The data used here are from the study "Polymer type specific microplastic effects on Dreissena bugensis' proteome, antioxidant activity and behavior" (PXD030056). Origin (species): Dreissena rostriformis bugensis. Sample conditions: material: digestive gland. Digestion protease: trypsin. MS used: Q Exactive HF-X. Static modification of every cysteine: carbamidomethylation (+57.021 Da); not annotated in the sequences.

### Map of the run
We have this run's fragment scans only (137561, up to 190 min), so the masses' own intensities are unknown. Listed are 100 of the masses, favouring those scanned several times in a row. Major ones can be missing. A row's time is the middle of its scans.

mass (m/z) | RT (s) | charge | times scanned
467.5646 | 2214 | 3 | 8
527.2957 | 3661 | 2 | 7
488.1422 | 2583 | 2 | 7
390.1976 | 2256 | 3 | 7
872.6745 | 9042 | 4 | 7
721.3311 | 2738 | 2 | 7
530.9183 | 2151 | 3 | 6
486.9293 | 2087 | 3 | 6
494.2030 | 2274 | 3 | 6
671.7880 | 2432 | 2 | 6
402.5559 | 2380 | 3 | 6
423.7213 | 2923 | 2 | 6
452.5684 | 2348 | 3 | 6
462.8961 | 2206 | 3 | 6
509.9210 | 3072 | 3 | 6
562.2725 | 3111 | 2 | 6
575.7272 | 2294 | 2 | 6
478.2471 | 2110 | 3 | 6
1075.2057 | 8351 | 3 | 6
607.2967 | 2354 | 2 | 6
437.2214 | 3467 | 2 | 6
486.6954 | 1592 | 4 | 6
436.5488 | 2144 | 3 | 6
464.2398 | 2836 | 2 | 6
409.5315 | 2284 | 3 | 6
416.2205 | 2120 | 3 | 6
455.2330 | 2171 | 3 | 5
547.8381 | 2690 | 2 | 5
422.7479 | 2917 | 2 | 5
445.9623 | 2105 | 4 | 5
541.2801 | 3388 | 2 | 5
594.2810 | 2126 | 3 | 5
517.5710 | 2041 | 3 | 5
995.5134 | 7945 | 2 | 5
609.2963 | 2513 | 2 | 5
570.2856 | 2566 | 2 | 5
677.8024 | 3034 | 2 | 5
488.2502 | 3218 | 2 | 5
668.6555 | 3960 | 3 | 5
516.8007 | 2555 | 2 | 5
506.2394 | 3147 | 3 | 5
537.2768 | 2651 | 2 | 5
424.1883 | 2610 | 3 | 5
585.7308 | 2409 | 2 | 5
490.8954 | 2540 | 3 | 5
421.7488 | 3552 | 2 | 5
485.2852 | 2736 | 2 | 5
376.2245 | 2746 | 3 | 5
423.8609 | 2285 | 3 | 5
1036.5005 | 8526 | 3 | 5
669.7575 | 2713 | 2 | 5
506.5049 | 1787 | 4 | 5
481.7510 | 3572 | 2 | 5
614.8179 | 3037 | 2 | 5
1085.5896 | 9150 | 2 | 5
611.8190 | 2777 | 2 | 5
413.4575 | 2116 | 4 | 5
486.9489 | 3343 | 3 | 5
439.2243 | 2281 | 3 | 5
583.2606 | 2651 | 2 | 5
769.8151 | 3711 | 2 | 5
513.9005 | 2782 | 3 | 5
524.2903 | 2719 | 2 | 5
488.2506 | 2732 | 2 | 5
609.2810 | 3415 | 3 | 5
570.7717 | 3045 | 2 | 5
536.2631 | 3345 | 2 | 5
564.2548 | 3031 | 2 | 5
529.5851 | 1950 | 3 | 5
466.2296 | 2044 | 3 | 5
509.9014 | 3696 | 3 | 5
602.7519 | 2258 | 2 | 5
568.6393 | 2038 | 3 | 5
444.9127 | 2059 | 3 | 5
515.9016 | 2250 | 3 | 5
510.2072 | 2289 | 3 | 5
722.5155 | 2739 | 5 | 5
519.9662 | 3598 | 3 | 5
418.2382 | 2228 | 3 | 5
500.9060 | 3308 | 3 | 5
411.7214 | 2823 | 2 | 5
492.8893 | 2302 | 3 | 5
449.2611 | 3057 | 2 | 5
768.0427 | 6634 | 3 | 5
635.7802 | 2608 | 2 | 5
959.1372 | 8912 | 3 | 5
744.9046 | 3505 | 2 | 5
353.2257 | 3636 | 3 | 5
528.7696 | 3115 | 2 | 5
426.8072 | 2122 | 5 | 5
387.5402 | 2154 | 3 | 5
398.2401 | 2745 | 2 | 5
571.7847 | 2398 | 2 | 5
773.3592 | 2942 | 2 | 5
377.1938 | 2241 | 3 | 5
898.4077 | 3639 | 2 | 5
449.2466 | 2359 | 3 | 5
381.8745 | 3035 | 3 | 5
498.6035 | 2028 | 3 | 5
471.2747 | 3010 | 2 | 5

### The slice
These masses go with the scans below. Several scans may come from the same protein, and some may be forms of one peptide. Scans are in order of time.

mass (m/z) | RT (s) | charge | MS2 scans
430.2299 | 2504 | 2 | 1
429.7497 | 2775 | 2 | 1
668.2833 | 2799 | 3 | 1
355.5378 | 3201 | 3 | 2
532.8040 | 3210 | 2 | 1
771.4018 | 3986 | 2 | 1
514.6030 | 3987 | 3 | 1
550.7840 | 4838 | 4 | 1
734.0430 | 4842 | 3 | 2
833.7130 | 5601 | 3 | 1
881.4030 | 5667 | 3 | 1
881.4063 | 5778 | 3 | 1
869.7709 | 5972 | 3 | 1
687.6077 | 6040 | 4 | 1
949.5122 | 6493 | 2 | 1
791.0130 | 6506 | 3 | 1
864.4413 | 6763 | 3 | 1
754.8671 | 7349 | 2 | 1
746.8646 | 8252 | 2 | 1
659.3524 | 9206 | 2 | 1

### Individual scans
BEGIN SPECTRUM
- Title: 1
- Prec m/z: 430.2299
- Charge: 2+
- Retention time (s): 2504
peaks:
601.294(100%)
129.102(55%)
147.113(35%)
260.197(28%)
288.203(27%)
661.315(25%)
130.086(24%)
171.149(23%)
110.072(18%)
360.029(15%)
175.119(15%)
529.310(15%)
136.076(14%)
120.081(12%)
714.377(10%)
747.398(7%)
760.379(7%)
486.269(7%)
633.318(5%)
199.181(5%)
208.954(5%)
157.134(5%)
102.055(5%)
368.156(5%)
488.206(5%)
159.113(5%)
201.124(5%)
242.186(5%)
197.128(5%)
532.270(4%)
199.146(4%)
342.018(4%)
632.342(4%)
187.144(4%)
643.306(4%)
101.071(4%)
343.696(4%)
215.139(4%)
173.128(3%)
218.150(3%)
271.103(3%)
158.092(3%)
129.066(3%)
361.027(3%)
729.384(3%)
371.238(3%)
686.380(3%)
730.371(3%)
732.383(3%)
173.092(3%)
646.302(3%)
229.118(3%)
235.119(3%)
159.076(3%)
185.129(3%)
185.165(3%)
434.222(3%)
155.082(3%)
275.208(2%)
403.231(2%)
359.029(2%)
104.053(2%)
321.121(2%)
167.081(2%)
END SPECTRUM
What each peak is:
mz,ion
175.12,y1
288.20,y2
403.23,y3
532.27,y4
661.32,y5
760.38,y6
199.15,b2
158.09,y1-NH3
643.31,y5-H2O
171.15,a2
102.06,Imm-E
First choice: VVEEDLR
Confidence: secure
Protein: T-complex protein 1 subunit eta (DPMN_098689, A0A9D4R5W8, Dreissena polymorpha)

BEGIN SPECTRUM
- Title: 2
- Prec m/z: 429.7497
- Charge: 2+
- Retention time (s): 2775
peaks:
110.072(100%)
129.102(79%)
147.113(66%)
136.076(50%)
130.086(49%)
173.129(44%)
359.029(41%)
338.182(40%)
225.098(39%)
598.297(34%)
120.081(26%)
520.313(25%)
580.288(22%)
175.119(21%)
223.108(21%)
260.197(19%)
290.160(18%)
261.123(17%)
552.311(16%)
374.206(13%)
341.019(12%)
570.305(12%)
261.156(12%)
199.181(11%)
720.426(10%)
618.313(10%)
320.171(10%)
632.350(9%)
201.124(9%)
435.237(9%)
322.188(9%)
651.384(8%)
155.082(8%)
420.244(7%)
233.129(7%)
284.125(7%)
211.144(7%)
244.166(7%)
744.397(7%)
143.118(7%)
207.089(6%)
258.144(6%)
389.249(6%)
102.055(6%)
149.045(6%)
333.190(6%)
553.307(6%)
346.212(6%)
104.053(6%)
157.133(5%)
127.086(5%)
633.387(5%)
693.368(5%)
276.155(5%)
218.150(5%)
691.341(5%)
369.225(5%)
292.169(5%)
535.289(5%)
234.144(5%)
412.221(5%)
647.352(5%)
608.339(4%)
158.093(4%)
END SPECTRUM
What each peak is:
mz,ion
147.11,y1
260.20,y2
520.31,y4
633.39,y5
720.43,y6
225.10,b2
338.18,b3
435.24,b4
598.30,b5
129.10,y1-H2O
130.09,y1-NH3
207.09,b2-H2O
320.17,b3-H2O
580.29,b5-H2O
693.37,b6-H2O
570.31,a5
420.24,p-H2O^2+
173.13,internal-SL-CO
201.12,internal-SL
211.14,internal-LP
233.13,internal-PY-CO
261.12,internal-PY
374.21,internal-LPY
110.07,Imm-H
136.08,Imm-Y
First choice: HSLPYIK as its M+1 isotope
Confidence: secure
Protein: Aminoglycoside phosphotransferase domain-containing protein (DPMN_026028, A0A9D4LUE2, Dreissena polymorpha)

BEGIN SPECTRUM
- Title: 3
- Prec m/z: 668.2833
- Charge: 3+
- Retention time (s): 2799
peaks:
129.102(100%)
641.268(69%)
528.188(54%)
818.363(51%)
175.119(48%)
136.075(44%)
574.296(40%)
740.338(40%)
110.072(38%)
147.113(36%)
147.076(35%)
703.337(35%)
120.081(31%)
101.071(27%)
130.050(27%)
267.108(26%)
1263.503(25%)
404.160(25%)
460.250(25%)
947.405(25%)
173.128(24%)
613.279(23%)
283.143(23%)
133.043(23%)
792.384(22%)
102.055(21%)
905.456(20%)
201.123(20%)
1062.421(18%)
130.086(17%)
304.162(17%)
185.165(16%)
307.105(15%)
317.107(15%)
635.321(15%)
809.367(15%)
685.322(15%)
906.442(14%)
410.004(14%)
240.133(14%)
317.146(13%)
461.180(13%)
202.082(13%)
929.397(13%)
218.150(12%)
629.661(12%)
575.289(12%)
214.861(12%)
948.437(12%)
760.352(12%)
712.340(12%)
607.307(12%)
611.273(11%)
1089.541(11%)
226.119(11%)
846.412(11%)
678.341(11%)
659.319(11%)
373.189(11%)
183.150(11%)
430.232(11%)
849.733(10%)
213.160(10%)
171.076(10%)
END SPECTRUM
What each peak is:
mz,ion
175.12,y1
304.16,y2
460.25,y4
574.30,y5
703.34,y6
818.36,y7
947.41,y8
1062.42,y9
1263.50,y11
267.11,b2
528.19,b4
641.27,b5
740.34,b6
685.32,y6-H2O
929.40,y8-H2O
809.37,b7-H2O
613.28,a5
712.34,a6
317.11,internal-SND
373.19,internal-CIV
102.06,Imm-E
110.07,Imm-H
133.04,Imm-C(cam)
First choice: HETCIVSNDEDENGVER
Confidence: secure
Protein: serine--tRNA ligase (DPMN_004336, A0A9D4MSH3, Dreissena polymorpha)

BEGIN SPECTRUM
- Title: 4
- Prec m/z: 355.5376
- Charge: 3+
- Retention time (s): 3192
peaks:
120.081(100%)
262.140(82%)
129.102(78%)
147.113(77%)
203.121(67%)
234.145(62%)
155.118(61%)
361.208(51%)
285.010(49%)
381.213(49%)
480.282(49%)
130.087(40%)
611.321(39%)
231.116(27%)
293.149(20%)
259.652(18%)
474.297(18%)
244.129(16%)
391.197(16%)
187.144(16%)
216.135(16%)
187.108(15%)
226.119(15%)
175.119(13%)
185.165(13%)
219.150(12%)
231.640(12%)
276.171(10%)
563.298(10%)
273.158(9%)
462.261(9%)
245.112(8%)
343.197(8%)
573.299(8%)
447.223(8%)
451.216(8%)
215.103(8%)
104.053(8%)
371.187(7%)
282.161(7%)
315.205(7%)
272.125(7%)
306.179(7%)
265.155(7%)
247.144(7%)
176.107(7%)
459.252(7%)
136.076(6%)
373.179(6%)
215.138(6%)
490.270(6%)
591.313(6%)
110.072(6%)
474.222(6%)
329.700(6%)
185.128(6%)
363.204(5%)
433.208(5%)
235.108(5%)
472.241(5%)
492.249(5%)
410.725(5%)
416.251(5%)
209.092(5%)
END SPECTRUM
What each peak is:
mz,ion
147.11,y1
262.14,y2
361.21,y3
474.30,y4
276.17,b2
391.20,b3
490.27,b4
591.31,b5
129.10,y1-H2O
130.09,y1-NH3
244.13,y2-H2O
245.11,y2-NH3
343.20,y3-H2O
573.30,b5-H2O
363.20,a3
120.08,Imm-F
First choice: FKDVTLVDK
Confidence: secure
Protein: serine--tRNA ligase (DPMN_004336, A0A9D4MSH3, Dreissena polymorpha)

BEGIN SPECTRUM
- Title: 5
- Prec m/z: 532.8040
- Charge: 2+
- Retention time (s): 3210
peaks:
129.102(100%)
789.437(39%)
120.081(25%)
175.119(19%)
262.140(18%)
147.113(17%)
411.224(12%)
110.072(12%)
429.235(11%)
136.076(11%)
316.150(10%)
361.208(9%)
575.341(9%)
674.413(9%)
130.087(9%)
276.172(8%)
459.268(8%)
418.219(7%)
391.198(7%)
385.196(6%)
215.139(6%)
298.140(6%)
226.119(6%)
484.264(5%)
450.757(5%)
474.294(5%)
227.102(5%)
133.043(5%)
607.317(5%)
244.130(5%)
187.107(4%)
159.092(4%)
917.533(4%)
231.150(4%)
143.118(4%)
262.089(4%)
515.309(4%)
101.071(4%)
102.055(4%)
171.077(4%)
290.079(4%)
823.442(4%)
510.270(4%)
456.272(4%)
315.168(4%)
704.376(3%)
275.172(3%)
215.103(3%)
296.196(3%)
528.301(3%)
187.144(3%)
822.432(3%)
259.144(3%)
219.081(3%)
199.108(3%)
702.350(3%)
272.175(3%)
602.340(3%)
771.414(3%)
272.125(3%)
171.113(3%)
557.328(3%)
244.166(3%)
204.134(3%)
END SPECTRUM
The same neutral mass as scan 4, in a different charge state and at about the same time. The peaks in common include that scan's b2, b3, y1, y2, y3 and y4.
What each peak is:
mz,ion
147.11,y1
262.14,y2
361.21,y3
474.29,y4
575.34,y5
674.41,y6
789.44,y7
917.53,y8
459.27,y8^2+
276.17,b2
391.20,b3
129.10,y1-H2O
130.09,y1-NH3
244.13,y2-H2O
557.33,y5-H2O
450.76,y8-NH3^2+
259.14,b2-NH3
298.14,internal-DVT-H2O
316.15,internal-DVT
429.24,internal-DVTL
120.08,Imm-F
First choice: FKDVTLVDK
Confidence: secure
Protein: serine--tRNA ligase (DPMN_004336, A0A9D4MSH3, Dreissena polymorpha)

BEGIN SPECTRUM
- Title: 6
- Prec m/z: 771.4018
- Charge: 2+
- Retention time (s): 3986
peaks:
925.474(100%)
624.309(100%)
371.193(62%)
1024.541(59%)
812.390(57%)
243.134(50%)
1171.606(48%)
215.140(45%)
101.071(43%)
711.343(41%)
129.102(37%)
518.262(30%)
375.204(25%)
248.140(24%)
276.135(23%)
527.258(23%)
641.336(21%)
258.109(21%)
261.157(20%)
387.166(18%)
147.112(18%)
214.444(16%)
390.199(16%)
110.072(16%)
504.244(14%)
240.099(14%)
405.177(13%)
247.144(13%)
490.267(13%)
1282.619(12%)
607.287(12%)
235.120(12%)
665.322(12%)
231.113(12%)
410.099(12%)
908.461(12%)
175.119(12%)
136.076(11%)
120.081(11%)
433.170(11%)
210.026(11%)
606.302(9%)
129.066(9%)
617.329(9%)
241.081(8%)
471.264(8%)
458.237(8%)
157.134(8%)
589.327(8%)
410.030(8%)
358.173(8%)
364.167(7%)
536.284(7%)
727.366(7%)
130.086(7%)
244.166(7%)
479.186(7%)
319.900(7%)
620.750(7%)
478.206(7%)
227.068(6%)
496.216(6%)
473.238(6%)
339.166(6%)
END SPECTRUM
What each peak is:
mz,ion
147.11,y1
261.16,y2
390.20,y3
527.26,y4
624.31,y5
711.34,y6
812.39,y7
925.47,y8
1024.54,y9
1171.61,y10
243.13,b2
371.19,b3
518.26,b4
617.33,b5
129.10,y1-H2O
130.09,y1-NH3
606.30,y5-H2O
607.29,y5-NH3
215.14,a2
490.27,a4
235.12,internal-PH
240.10,internal-EQ-H2O
247.14,internal-FV
248.14,internal-QF-CO
258.11,internal-EQ
276.14,internal-QF
375.20,internal-QFV
387.17,internal-EQF-H2O
405.18,internal-EQF
478.21,internal-PHEN
504.24,internal-EQFV
101.07,Imm-Q
110.07,Imm-H
120.08,Imm-F
First choice: IEQFVLTSPHENK
Confidence: secure
Protein: serine--tRNA ligase (DPMN_004336, A0A9D4MSH3, Dreissena polymorpha)

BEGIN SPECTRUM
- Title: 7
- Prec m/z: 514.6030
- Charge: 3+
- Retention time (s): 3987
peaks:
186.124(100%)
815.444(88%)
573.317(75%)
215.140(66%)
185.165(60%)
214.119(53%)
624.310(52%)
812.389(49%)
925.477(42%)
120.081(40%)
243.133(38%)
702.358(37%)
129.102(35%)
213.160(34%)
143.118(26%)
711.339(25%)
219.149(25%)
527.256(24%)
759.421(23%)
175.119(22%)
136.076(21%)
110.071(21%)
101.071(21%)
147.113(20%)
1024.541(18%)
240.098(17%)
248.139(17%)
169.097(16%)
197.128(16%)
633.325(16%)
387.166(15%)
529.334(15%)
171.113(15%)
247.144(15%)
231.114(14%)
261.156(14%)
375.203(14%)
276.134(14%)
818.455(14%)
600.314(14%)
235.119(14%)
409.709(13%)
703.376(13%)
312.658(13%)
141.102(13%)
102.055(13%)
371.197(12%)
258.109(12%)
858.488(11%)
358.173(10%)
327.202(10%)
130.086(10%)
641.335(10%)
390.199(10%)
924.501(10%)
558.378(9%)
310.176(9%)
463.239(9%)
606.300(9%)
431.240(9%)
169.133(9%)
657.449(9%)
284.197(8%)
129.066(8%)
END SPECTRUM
Same neutral mass as scan 6, in a different charge state and at about the same time. The peaks in common include scan 6's y2, y3, y4, y5, y6, y7, y8 and y9.
What each peak is:
mz,ion
147.11,y1
261.16,y2
390.20,y3
527.26,y4
624.31,y5
312.66,y5^2+
711.34,y6
812.39,y7
925.48,y8
463.24,y8^2+
1024.54,y9
243.13,b2
371.20,b3
641.34,b11^2+
129.10,y1-H2O
130.09,y1-NH3
606.30,y5-H2O
215.14,a2
375.20,internal-QFV
101.07,Imm-Q
102.06,Imm-E
110.07,Imm-H
120.08,Imm-F
First choice: IEQFVLTSPHENK
Confidence: secure
Protein: serine--tRNA ligase (DPMN_004336, A0A9D4MSH3, Dreissena polymorpha)

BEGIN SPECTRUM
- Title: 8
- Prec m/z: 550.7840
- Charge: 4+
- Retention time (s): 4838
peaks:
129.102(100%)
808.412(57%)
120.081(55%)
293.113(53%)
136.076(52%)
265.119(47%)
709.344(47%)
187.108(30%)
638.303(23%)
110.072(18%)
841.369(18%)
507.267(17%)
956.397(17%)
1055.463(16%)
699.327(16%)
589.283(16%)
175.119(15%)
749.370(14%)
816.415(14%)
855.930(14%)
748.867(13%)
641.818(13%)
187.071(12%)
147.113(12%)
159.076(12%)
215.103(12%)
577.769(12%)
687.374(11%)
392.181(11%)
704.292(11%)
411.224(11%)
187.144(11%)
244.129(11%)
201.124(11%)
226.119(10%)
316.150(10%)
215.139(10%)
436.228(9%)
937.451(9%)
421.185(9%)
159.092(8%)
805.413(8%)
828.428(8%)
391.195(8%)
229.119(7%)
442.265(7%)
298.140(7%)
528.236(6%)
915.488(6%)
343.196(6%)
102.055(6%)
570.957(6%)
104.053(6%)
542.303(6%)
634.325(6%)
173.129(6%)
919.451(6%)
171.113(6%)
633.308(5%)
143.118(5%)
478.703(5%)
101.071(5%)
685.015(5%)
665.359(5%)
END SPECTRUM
What each peak is:
mz,ion
175.12,y1
589.28,y4
841.37,y6
421.19,y6^2+
956.40,y7
478.70,y7^2+
1055.46,y8
528.24,y8^2+
577.77,y9^2+
641.82,y10^2+
699.33,y11^2+
748.87,y12^2+
805.41,y13^2+
855.93,y14^2+
570.96,y14^3+
685.02,y17^3+
391.20,b3
633.31,y10-NH3^2+
687.37,b6-NH3
298.14,internal-DVT-H2O
316.15,internal-DVT
343.20,internal-KDV
442.27,internal-VDKV
110.07,Imm-H
120.08,Imm-F
159.09,Imm-W
749.37,y12^2+ isotope
First choice: FKDVTLVDKVVDHDNNWR
Confidence: secure
Protein: serine--tRNA ligase (DPMN_004336, A0A9D4MSH3, Dreissena polymorpha)

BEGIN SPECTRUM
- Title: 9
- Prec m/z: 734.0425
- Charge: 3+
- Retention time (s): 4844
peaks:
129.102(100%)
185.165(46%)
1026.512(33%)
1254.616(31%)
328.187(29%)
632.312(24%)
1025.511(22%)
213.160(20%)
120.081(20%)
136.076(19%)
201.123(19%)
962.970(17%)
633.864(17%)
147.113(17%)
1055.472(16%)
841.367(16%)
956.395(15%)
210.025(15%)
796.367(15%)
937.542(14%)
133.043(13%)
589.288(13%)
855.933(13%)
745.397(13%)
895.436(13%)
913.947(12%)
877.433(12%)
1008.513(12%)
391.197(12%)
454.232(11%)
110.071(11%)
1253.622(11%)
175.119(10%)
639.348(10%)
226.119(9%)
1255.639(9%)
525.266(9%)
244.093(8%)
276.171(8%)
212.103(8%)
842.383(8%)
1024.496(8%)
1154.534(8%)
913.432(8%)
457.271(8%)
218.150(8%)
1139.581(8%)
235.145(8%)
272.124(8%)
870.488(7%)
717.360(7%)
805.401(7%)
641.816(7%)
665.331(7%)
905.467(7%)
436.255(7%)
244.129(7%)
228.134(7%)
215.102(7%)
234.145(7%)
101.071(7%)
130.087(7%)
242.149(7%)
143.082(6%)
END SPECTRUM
Same neutral mass as scan 8, in a different charge state and at about the same time. Shared peaks include scan 8's y1, y4, y6, y7, y8, y10^2+, y13^2+ and y14^2+.
What each peak is:
mz,ion
175.12,y1
589.29,y4
841.37,y6
956.40,y7
1055.47,y8
1154.53,y9
641.82,y10^2+
805.40,y13^2+
855.93,y14^2+
905.47,y15^2+
962.97,y16^2+
276.17,b2
391.20,b3
328.19,internal-LVD
110.07,Imm-H
120.08,Imm-F
First choice: FKDVTLVDKVVDHDNNWR
Confidence: secure
Protein: serine--tRNA ligase (DPMN_004336, A0A9D4MSH3, Dreissena polymorpha)

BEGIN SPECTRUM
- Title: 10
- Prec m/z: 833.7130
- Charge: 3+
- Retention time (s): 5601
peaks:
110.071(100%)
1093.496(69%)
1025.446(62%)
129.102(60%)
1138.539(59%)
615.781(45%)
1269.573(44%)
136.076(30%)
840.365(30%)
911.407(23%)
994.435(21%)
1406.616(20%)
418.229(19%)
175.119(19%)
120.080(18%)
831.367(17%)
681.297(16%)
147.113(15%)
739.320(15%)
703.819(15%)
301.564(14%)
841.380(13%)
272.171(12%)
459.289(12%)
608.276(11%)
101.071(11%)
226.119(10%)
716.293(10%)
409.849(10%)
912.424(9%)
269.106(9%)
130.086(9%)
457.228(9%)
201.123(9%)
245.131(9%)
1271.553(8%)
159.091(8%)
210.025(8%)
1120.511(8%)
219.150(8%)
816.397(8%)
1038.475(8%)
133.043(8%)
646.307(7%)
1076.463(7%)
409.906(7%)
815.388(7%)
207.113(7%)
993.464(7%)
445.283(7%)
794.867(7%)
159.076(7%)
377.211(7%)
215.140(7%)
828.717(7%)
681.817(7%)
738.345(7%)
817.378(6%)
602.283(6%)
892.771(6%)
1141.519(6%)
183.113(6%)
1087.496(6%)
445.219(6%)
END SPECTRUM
What each peak is:
mz,ion
175.12,y1
377.21,y3
608.28,y5
739.32,y6
840.37,y7
911.41,y8
1025.45,y9
1138.54,y10
1269.57,y11
1406.62,y12
703.82,y12^2+
1120.51,y19^2+
831.37,b7
994.44,b8
1093.50,b9
615.78,b10^2+
681.30,b11^2+
794.87,b13^2+
1076.46,b9-NH3
245.13,internal-ML
269.11,internal-HM
101.07,Imm-Q
110.07,Imm-H
133.04,Imm-C(cam)
136.08,Imm-Y
First choice: KMNQEAEYVHMLNATMCATTR
Confidence: secure
Protein: serine--tRNA ligase (DPMN_004336, A0A9D4MSH3, Dreissena polymorpha)

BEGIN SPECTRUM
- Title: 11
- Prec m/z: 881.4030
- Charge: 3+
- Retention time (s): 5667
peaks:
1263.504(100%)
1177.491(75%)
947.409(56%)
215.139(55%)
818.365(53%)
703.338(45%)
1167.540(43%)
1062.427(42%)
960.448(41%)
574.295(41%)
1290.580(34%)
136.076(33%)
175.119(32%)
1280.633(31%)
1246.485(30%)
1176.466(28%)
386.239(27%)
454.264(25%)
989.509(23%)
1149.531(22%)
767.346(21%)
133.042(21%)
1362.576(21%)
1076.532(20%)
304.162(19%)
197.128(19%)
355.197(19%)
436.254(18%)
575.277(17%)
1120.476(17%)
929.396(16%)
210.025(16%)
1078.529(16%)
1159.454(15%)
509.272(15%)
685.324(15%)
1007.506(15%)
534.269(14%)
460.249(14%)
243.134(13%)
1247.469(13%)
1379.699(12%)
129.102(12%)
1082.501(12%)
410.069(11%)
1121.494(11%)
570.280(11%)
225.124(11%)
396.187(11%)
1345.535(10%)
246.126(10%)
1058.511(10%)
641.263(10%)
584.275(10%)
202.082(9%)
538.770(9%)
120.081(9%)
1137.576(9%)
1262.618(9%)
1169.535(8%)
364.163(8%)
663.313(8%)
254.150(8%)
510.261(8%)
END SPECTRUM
Against scan 3, the neutral mass is about 639.36 Da heavier. Shared peaks include that scan's y2, y4, y5, y6, y7, y8, y9 and y11. Shifted by that mass: scan 3's b4 to 1167.54 (b10 here), b5 to 1280.63 (b11 here), b6 to 1379.70 (b12 here).
What each peak is:
mz,ion
175.12,y1
304.16,y2
460.25,y4
574.30,y5
703.34,y6
818.37,y7
947.41,y8
1062.43,y9
1176.47,y10
1263.50,y11
1362.58,y12
243.13,b2
1007.51,b9
1167.54,b10
584.28,b10^2+
1280.63,b11
1379.70,b12
1120.48,b20^2+
685.32,y6-H2O
929.40,y8-H2O
1159.45,y10-NH3
1246.49,y11-NH3
1345.54,y12-NH3
225.12,b2-H2O
396.19,b4-H2O
509.27,b5-H2O
510.26,b5-NH3
989.51,b9-H2O
1149.53,b10-H2O
575.28,b10-H2O^2+
1262.62,b11-H2O
215.14,a2
202.08,internal-SN
133.04,Imm-C(cam)
First choice: EIGNLLHETCIVSNDEDENGVER
Confidence: secure
Protein: serine--tRNA ligase (DPMN_004336, A0A9D4MSH3, Dreissena polymorpha)

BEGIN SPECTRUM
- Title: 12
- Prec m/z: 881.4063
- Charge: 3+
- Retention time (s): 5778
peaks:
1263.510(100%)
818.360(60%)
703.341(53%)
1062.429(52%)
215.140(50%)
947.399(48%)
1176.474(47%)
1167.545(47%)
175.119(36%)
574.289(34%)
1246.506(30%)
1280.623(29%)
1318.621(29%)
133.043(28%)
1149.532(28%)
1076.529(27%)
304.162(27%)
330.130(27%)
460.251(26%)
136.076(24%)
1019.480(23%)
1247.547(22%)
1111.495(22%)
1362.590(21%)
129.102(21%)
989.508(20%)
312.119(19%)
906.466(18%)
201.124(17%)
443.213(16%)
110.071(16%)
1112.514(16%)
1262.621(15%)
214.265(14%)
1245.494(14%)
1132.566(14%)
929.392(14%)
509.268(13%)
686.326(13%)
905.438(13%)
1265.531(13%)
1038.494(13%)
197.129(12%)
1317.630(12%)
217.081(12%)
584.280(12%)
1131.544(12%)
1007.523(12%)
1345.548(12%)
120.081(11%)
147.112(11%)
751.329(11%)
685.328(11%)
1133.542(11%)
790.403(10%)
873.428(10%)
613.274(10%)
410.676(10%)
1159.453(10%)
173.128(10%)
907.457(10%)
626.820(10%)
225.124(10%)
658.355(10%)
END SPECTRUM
Same precursor as scan 11, but 2 min later. The peaks in common include that scan's y5, y6, y7, y8, y9, y10, y11 and y12.
What each peak is:
mz,ion
175.12,y1
304.16,y2
460.25,y4
574.29,y5
703.34,y6
818.36,y7
947.40,y8
1062.43,y9
1176.47,y10
1263.51,y11
1362.59,y12
906.47,b8
1007.52,b9
1167.55,b10
584.28,b10^2+
1280.62,b11
685.33,y6-H2O
929.39,y8-H2O
1159.45,y10-NH3
1245.49,y11-H2O
1246.51,y11-NH3
1345.55,y12-NH3
225.12,b2-H2O
509.27,b5-H2O
989.51,b9-H2O
1149.53,b10-H2O
1262.62,b11-H2O
1111.50,b20-H2O^2+
215.14,a2
110.07,Imm-H
133.04,Imm-C(cam)
First choice: EIGNLLHETCIVSNDEDENGVER
Confidence: secure
Protein: serine--tRNA ligase (DPMN_004336, A0A9D4MSH3, Dreissena polymorpha)

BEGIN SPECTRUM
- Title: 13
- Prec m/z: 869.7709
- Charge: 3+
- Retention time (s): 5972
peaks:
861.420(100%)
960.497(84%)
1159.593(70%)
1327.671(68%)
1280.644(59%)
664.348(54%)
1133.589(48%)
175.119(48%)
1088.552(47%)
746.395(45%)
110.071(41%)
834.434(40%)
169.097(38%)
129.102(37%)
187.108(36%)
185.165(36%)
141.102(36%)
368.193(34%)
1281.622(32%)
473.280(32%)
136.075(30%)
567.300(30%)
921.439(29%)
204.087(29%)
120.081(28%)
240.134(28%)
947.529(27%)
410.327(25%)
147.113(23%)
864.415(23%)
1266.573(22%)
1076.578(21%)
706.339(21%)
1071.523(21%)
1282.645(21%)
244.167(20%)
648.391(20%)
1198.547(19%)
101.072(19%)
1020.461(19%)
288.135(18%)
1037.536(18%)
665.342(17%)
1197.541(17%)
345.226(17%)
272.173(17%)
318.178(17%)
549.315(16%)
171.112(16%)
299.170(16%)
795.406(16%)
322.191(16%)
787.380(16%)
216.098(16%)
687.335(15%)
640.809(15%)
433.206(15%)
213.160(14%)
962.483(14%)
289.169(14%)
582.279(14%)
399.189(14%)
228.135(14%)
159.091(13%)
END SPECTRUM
What each peak is:
mz,ion
345.23,y3
473.28,y5
746.40,y7
861.42,y8
960.50,y9
1088.55,y10
1159.59,y11
1327.67,y13
664.35,y13^2+
213.16,b2
549.32,b6
648.39,b7
834.43,b9
947.53,b10
1076.58,b11
1133.59,b12
567.30,b12^2+
1280.64,b13
640.81,b13^2+
1071.52,y10-NH3
185.17,a2
141.10,internal-PA-CO
169.10,internal-PA
171.11,internal-VA
228.14,internal-QV
240.13,internal-PAA
299.17,internal-AQV
368.19,internal-PAAQ
101.07,Imm-Q
110.07,Imm-H
First choice: LVGAAHVADLEGM[Oxidation]PAAQVDCLGAGVR[Methyl]
Confidence: uncertain
Protein: Aminoglycoside phosphotransferase domain-containing protein (DPMN_026028, A0A9D4LUE2, Dreissena polymorpha), if the peptide is right

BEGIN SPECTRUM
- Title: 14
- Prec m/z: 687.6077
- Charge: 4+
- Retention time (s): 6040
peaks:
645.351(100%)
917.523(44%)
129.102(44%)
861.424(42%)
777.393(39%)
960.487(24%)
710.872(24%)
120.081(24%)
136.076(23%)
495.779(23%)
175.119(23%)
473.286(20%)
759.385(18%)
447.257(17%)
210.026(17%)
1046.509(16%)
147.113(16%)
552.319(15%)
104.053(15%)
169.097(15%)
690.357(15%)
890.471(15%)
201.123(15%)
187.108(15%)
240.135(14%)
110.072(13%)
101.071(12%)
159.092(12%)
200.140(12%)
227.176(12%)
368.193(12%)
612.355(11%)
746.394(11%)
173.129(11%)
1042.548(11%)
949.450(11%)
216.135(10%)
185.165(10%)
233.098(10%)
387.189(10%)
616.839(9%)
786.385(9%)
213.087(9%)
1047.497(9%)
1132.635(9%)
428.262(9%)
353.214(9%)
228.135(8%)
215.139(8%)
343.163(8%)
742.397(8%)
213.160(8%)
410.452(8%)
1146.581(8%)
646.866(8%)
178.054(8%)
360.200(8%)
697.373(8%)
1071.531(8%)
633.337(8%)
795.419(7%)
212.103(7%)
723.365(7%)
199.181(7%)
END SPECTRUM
What each peak is: -
First choice: not identified

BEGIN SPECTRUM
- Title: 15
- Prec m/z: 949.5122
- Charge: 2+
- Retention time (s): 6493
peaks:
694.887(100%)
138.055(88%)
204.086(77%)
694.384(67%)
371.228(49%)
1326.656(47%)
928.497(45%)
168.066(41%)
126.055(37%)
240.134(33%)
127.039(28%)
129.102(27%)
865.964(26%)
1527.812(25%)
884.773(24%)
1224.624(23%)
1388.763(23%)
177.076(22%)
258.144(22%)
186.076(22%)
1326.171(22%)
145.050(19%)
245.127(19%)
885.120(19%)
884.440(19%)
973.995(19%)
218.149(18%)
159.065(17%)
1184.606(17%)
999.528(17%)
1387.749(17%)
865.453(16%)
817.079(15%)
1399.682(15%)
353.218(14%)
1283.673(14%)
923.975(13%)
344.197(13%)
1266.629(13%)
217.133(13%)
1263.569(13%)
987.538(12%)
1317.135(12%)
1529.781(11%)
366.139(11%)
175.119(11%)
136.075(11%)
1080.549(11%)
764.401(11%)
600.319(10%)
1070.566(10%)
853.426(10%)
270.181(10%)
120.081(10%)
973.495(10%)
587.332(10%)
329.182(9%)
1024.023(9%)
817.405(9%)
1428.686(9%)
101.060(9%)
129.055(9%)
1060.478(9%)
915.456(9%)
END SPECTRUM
What each peak is:
mz,ion
218.15,y2
928.50,y8
999.53,y9
1070.57,y10
1184.61,y11
1283.67,y12
1527.81,y14
764.40,y14^2+
258.14,b2
371.23,b3
129.10,y1-H2O
329.18,y3-H2O
240.13,b2-H2O
353.22,b3-H2O
344.20,internal-PFV
120.08,Imm-F
First choice: EKLPFVNAAPIEELEAK
Confidence: secure
Protein: serine--tRNA ligase (DPMN_004336, A0A9D4MSH3, Dreissena polymorpha)

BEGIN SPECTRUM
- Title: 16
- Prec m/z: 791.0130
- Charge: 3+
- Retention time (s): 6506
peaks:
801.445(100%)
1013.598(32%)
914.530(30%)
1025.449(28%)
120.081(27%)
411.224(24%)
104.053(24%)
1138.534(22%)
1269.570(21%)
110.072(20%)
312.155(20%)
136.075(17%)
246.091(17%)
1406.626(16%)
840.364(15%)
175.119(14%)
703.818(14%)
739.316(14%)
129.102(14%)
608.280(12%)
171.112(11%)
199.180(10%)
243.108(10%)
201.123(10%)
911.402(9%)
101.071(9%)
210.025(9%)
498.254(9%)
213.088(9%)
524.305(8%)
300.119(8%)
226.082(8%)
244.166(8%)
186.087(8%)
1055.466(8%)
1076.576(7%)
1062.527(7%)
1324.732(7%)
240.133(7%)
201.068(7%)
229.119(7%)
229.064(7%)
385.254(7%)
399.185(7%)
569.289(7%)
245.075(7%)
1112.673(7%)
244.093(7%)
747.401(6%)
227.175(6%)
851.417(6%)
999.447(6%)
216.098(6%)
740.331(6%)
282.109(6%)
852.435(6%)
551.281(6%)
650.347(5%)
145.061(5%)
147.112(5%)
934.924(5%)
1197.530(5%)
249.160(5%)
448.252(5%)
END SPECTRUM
Against scan 10, this peptide measures about 128.10 Da lighter. Shared peaks include that scan's y6, y7, y8, y9, y10, y11, y12 and y12^2+.
What each peak is:
mz,ion
175.12,y1
448.25,y4
608.28,y5
739.32,y6
840.36,y7
911.40,y8
1025.45,y9
1138.53,y10
1269.57,y11
1406.63,y12
703.82,y12^2+
934.92,y16^2+
999.45,y17^2+
246.09,b2
229.06,b2-NH3
101.07,Imm-Q
104.05,Imm-M
110.07,Imm-H
136.08,Imm-Y
First choice: MNQEAEYVHMLNATMCATTR
Confidence: secure
Protein: serine--tRNA ligase (DPMN_004336, A0A9D4MSH3, Dreissena polymorpha)
Further peaks fit a co-eluting peptide: VASPDVVIPTIDTVR/2 at m/z 791.45, with b2 171.11, b6 569.29, y7 801.45, y8 914.53, y9 1013.60

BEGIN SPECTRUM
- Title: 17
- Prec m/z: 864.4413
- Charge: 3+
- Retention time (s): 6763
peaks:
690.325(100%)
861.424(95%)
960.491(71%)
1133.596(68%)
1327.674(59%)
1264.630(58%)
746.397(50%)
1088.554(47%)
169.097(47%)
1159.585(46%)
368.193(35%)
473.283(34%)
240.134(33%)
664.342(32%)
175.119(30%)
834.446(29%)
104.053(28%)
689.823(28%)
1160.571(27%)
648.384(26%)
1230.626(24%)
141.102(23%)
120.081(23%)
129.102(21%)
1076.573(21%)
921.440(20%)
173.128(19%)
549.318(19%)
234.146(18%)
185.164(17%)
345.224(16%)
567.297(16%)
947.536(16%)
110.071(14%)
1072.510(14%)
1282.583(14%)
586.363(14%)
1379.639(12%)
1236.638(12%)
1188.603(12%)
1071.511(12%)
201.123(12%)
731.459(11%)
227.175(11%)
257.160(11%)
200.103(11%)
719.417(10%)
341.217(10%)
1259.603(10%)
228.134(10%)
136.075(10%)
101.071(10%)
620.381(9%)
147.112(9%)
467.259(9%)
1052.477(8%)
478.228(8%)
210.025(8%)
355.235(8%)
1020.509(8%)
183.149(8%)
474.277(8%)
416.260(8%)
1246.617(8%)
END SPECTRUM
What each peak is:
mz,ion
345.22,y3
416.26,y4
473.28,y5
586.36,y6
746.40,y7
861.42,y8
960.49,y9
1088.55,y10
1159.59,y11
1230.63,y12
1327.67,y13
664.34,y13^2+
341.22,b4
549.32,b6
648.38,b7
719.42,b8
834.45,b9
947.54,b10
474.28,b10^2+
1076.57,b11
1133.60,b12
567.30,b12^2+
1264.63,b13
1071.51,y10-NH3
1246.62,b13-H2O
185.16,a2
1236.64,a13
141.10,internal-PA-CO
169.10,internal-PA
200.10,internal-AQ
228.13,internal-QV
240.13,internal-PAA
368.19,internal-PAAQ
467.26,internal-PAAQV
101.07,Imm-Q
104.05,Imm-M
110.07,Imm-H
1072.51,y10-NH3 isotope
First choice: LVGAAHVADLEGMPAAQVDCLGAGVR[Methyl]
Confidence: uncertain
Protein: Aminoglycoside phosphotransferase domain-containing protein (DPMN_026028, A0A9D4LUE2, Dreissena polymorpha), if the peptide is right

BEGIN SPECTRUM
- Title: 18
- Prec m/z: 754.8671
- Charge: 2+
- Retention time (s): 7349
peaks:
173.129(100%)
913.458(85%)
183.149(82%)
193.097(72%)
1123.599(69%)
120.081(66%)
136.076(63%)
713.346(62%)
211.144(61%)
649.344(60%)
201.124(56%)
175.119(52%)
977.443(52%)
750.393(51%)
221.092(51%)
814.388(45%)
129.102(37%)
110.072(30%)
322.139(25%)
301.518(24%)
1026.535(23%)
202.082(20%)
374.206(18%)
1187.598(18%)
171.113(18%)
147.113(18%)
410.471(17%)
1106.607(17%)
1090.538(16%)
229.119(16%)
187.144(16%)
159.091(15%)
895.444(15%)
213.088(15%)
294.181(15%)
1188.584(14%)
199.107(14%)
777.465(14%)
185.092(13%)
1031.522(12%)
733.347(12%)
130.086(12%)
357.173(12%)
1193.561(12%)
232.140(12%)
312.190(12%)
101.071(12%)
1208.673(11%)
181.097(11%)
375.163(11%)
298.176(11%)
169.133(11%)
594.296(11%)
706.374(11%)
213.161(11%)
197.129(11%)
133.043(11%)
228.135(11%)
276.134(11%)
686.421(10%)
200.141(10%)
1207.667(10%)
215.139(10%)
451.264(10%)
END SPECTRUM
What each peak is:
mz,ion
175.12,y1
713.35,y5
814.39,y6
977.44,y7
1090.54,y8
594.30,y9^2+
221.09,b2
322.14,b3
649.34,y5-CH4SO
750.39,y6-CH4SO
913.46,y7-CH4SO
1026.54,y8-CH4SO
193.10,a2
294.18,internal-TPL-H2O
312.19,internal-TPL
374.21,internal-PLY
120.08,Imm-F
136.08,Imm-Y
First choice: GYTPLYTPFFM[Oxidation]R
Confidence: secure
Protein: serine--tRNA ligase (DPMN_004336, A0A9D4MSH3, Dreissena polymorpha)

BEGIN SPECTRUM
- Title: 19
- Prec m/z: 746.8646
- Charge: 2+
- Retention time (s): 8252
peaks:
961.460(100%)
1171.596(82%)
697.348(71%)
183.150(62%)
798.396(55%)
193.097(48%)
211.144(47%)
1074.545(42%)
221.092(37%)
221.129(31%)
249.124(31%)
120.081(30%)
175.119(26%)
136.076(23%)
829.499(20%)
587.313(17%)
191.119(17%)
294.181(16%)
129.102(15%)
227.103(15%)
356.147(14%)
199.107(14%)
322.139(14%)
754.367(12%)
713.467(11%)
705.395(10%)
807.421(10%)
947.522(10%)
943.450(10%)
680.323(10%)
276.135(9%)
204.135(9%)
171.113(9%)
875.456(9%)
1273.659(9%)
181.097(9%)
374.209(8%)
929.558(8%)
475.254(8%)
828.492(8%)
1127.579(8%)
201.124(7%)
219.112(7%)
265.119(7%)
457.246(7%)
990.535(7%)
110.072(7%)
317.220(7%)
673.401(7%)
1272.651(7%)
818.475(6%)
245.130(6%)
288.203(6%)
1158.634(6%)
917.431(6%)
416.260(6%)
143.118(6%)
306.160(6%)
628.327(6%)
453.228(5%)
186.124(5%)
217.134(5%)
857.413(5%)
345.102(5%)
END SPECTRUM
Relative to scan 18, the neutral mass is about 16.01 Da lighter. Shared peaks include scan 18's b2, b3 and y1. Shifted by that mass: scan 18's y5 to 697.35, y6 to 798.40, y7 to 961.46, y8 to 1074.55.
What each peak is:
mz,ion
175.12,y1
306.16,y2
453.23,y3
697.35,y5
798.40,y6
961.46,y7
1074.55,y8
1171.60,y9
1272.65,y10
221.09,b2
322.14,b3
680.32,y5-NH3
943.45,y7-H2O
193.10,a2
171.11,internal-TP-CO
181.10,internal-TP-H2O
183.15,internal-PL-CO
199.11,internal-TP
211.14,internal-PL
217.13,internal-PF-CO
245.13,internal-PF
265.12,internal-YT
374.21,internal-PLY
475.25,internal-YTPL
120.08,Imm-F
136.08,Imm-Y
1273.66,y10 isotope
First choice: GYTPLYTPFFMR
Confidence: secure
Protein: serine--tRNA ligase (DPMN_004336, A0A9D4MSH3, Dreissena polymorpha)

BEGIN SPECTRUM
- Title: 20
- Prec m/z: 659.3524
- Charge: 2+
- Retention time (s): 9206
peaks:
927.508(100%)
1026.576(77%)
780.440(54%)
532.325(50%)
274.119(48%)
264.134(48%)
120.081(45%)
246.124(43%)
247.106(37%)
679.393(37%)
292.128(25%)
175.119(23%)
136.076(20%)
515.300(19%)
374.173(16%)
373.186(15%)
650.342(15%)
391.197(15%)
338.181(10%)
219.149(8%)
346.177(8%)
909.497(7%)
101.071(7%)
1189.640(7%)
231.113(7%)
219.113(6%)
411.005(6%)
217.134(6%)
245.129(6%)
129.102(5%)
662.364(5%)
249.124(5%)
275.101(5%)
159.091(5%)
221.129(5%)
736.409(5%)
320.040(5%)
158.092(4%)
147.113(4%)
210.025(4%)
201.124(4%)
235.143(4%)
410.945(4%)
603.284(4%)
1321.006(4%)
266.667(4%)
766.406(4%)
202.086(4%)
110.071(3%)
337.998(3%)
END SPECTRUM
What each peak is:
mz,ion
175.12,y1
532.33,y4
679.39,y5
780.44,y6
927.51,y7
1026.58,y8
1189.64,y9
292.13,b2
391.20,b3
158.09,y1-NH3
515.30,y4-NH3
662.36,y5-NH3
909.50,y7-H2O
274.12,b2-H2O
275.10,b2-NH3
373.19,b3-H2O
374.17,b3-NH3
101.07,a1
264.13,a2
650.34,p-H2O^2+
217.13,internal-FP-CO
221.13,internal-FT-CO
231.11,internal-FT-H2O
245.13,internal-FP
249.12,internal-FT
346.18,internal-TFP
120.08,Imm-F
136.08,Imm-Y
First choice: QYVFTFPFLR
Confidence: secure
Protein: Aminoglycoside phosphotransferase domain-containing protein (DPMN_026028, A0A9D4LUE2, Dreissena polymorpha)

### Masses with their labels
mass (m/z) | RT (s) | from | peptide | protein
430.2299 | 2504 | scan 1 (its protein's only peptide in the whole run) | VVEEDLR | T-complex protein 1 subunit eta (A0A9D4R5W8) (rests on one peptide)
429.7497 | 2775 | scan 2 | HSLPYIK as its M+1 isotope | Aminoglycoside phosphotransferase domain-containing protein (A0A9D4LUE2)
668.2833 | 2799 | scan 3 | HETCIVSNDEDENGVER | serine--tRNA ligase (A0A9D4MSH3)
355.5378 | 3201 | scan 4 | FKDVTLVDK | serine--tRNA ligase (A0A9D4MSH3)
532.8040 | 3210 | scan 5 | FKDVTLVDK | serine--tRNA ligase (A0A9D4MSH3)
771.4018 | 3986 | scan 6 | IEQFVLTSPHENK | serine--tRNA ligase (A0A9D4MSH3)
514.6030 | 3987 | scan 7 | IEQFVLTSPHENK | serine--tRNA ligase (A0A9D4MSH3)
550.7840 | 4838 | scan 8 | FKDVTLVDKVVDHDNNWR | serine--tRNA ligase (A0A9D4MSH3)
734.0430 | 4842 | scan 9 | FKDVTLVDKVVDHDNNWR | serine--tRNA ligase (A0A9D4MSH3)
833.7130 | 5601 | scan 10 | KMNQEAEYVHMLNATMCATTR | serine--tRNA ligase (A0A9D4MSH3)
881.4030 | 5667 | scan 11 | EIGNLLHETCIVSNDEDENGVER | serine--tRNA ligase (A0A9D4MSH3)
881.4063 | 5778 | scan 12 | EIGNLLHETCIVSNDEDENGVER | serine--tRNA ligase (A0A9D4MSH3)
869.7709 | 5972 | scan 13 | LVGAAHVADLEGM[Oxidation]PAAQVDCLGAGVR[Methyl] (only a guess) | Aminoglycoside phosphotransferase domain-containing protein (A0A9D4LUE2), if the peptide is right
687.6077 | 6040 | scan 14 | unlabelled | -
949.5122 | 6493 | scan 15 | EKLPFVNAAPIEELEAK | serine--tRNA ligase (A0A9D4MSH3)
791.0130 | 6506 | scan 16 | MNQEAEYVHMLNATMCATTR | serine--tRNA ligase (A0A9D4MSH3)
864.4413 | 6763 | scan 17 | LVGAAHVADLEGMPAAQVDCLGAGVR[Methyl] (only a guess) | Aminoglycoside phosphotransferase domain-containing protein (A0A9D4LUE2), if the peptide is right
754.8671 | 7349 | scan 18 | GYTPLYTPFFM[Oxidation]R | serine--tRNA ligase (A0A9D4MSH3)
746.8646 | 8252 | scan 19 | GYTPLYTPFFMR | serine--tRNA ligase (A0A9D4MSH3)
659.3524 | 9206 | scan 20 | QYVFTFPFLR | Aminoglycoside phosphotransferase domain-containing protein (A0A9D4LUE2)

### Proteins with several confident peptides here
- Scans 2 and 20: 2 peptides of Aminoglycoside phosphotransferase domain-containing protein (DPMN_026028, A0A9D4LUE2, Dreissena polymorpha). These scans cover residues 57-63 and 174-183 of its 384 residues. Scans 13 and 17 may belong here too.
- Scans 3, 4, 5, 6, 7, 8, 9, 10, 11, 12, 15, 16, 18 and 19: 9 peptides of serine--tRNA ligase (DPMN_004336, A0A9D4MSH3, Dreissena polymorpha). These scans cover residues 27-44, 135-157, 219-230, 324-336, 414-434 and 465-481 of its 515 residues.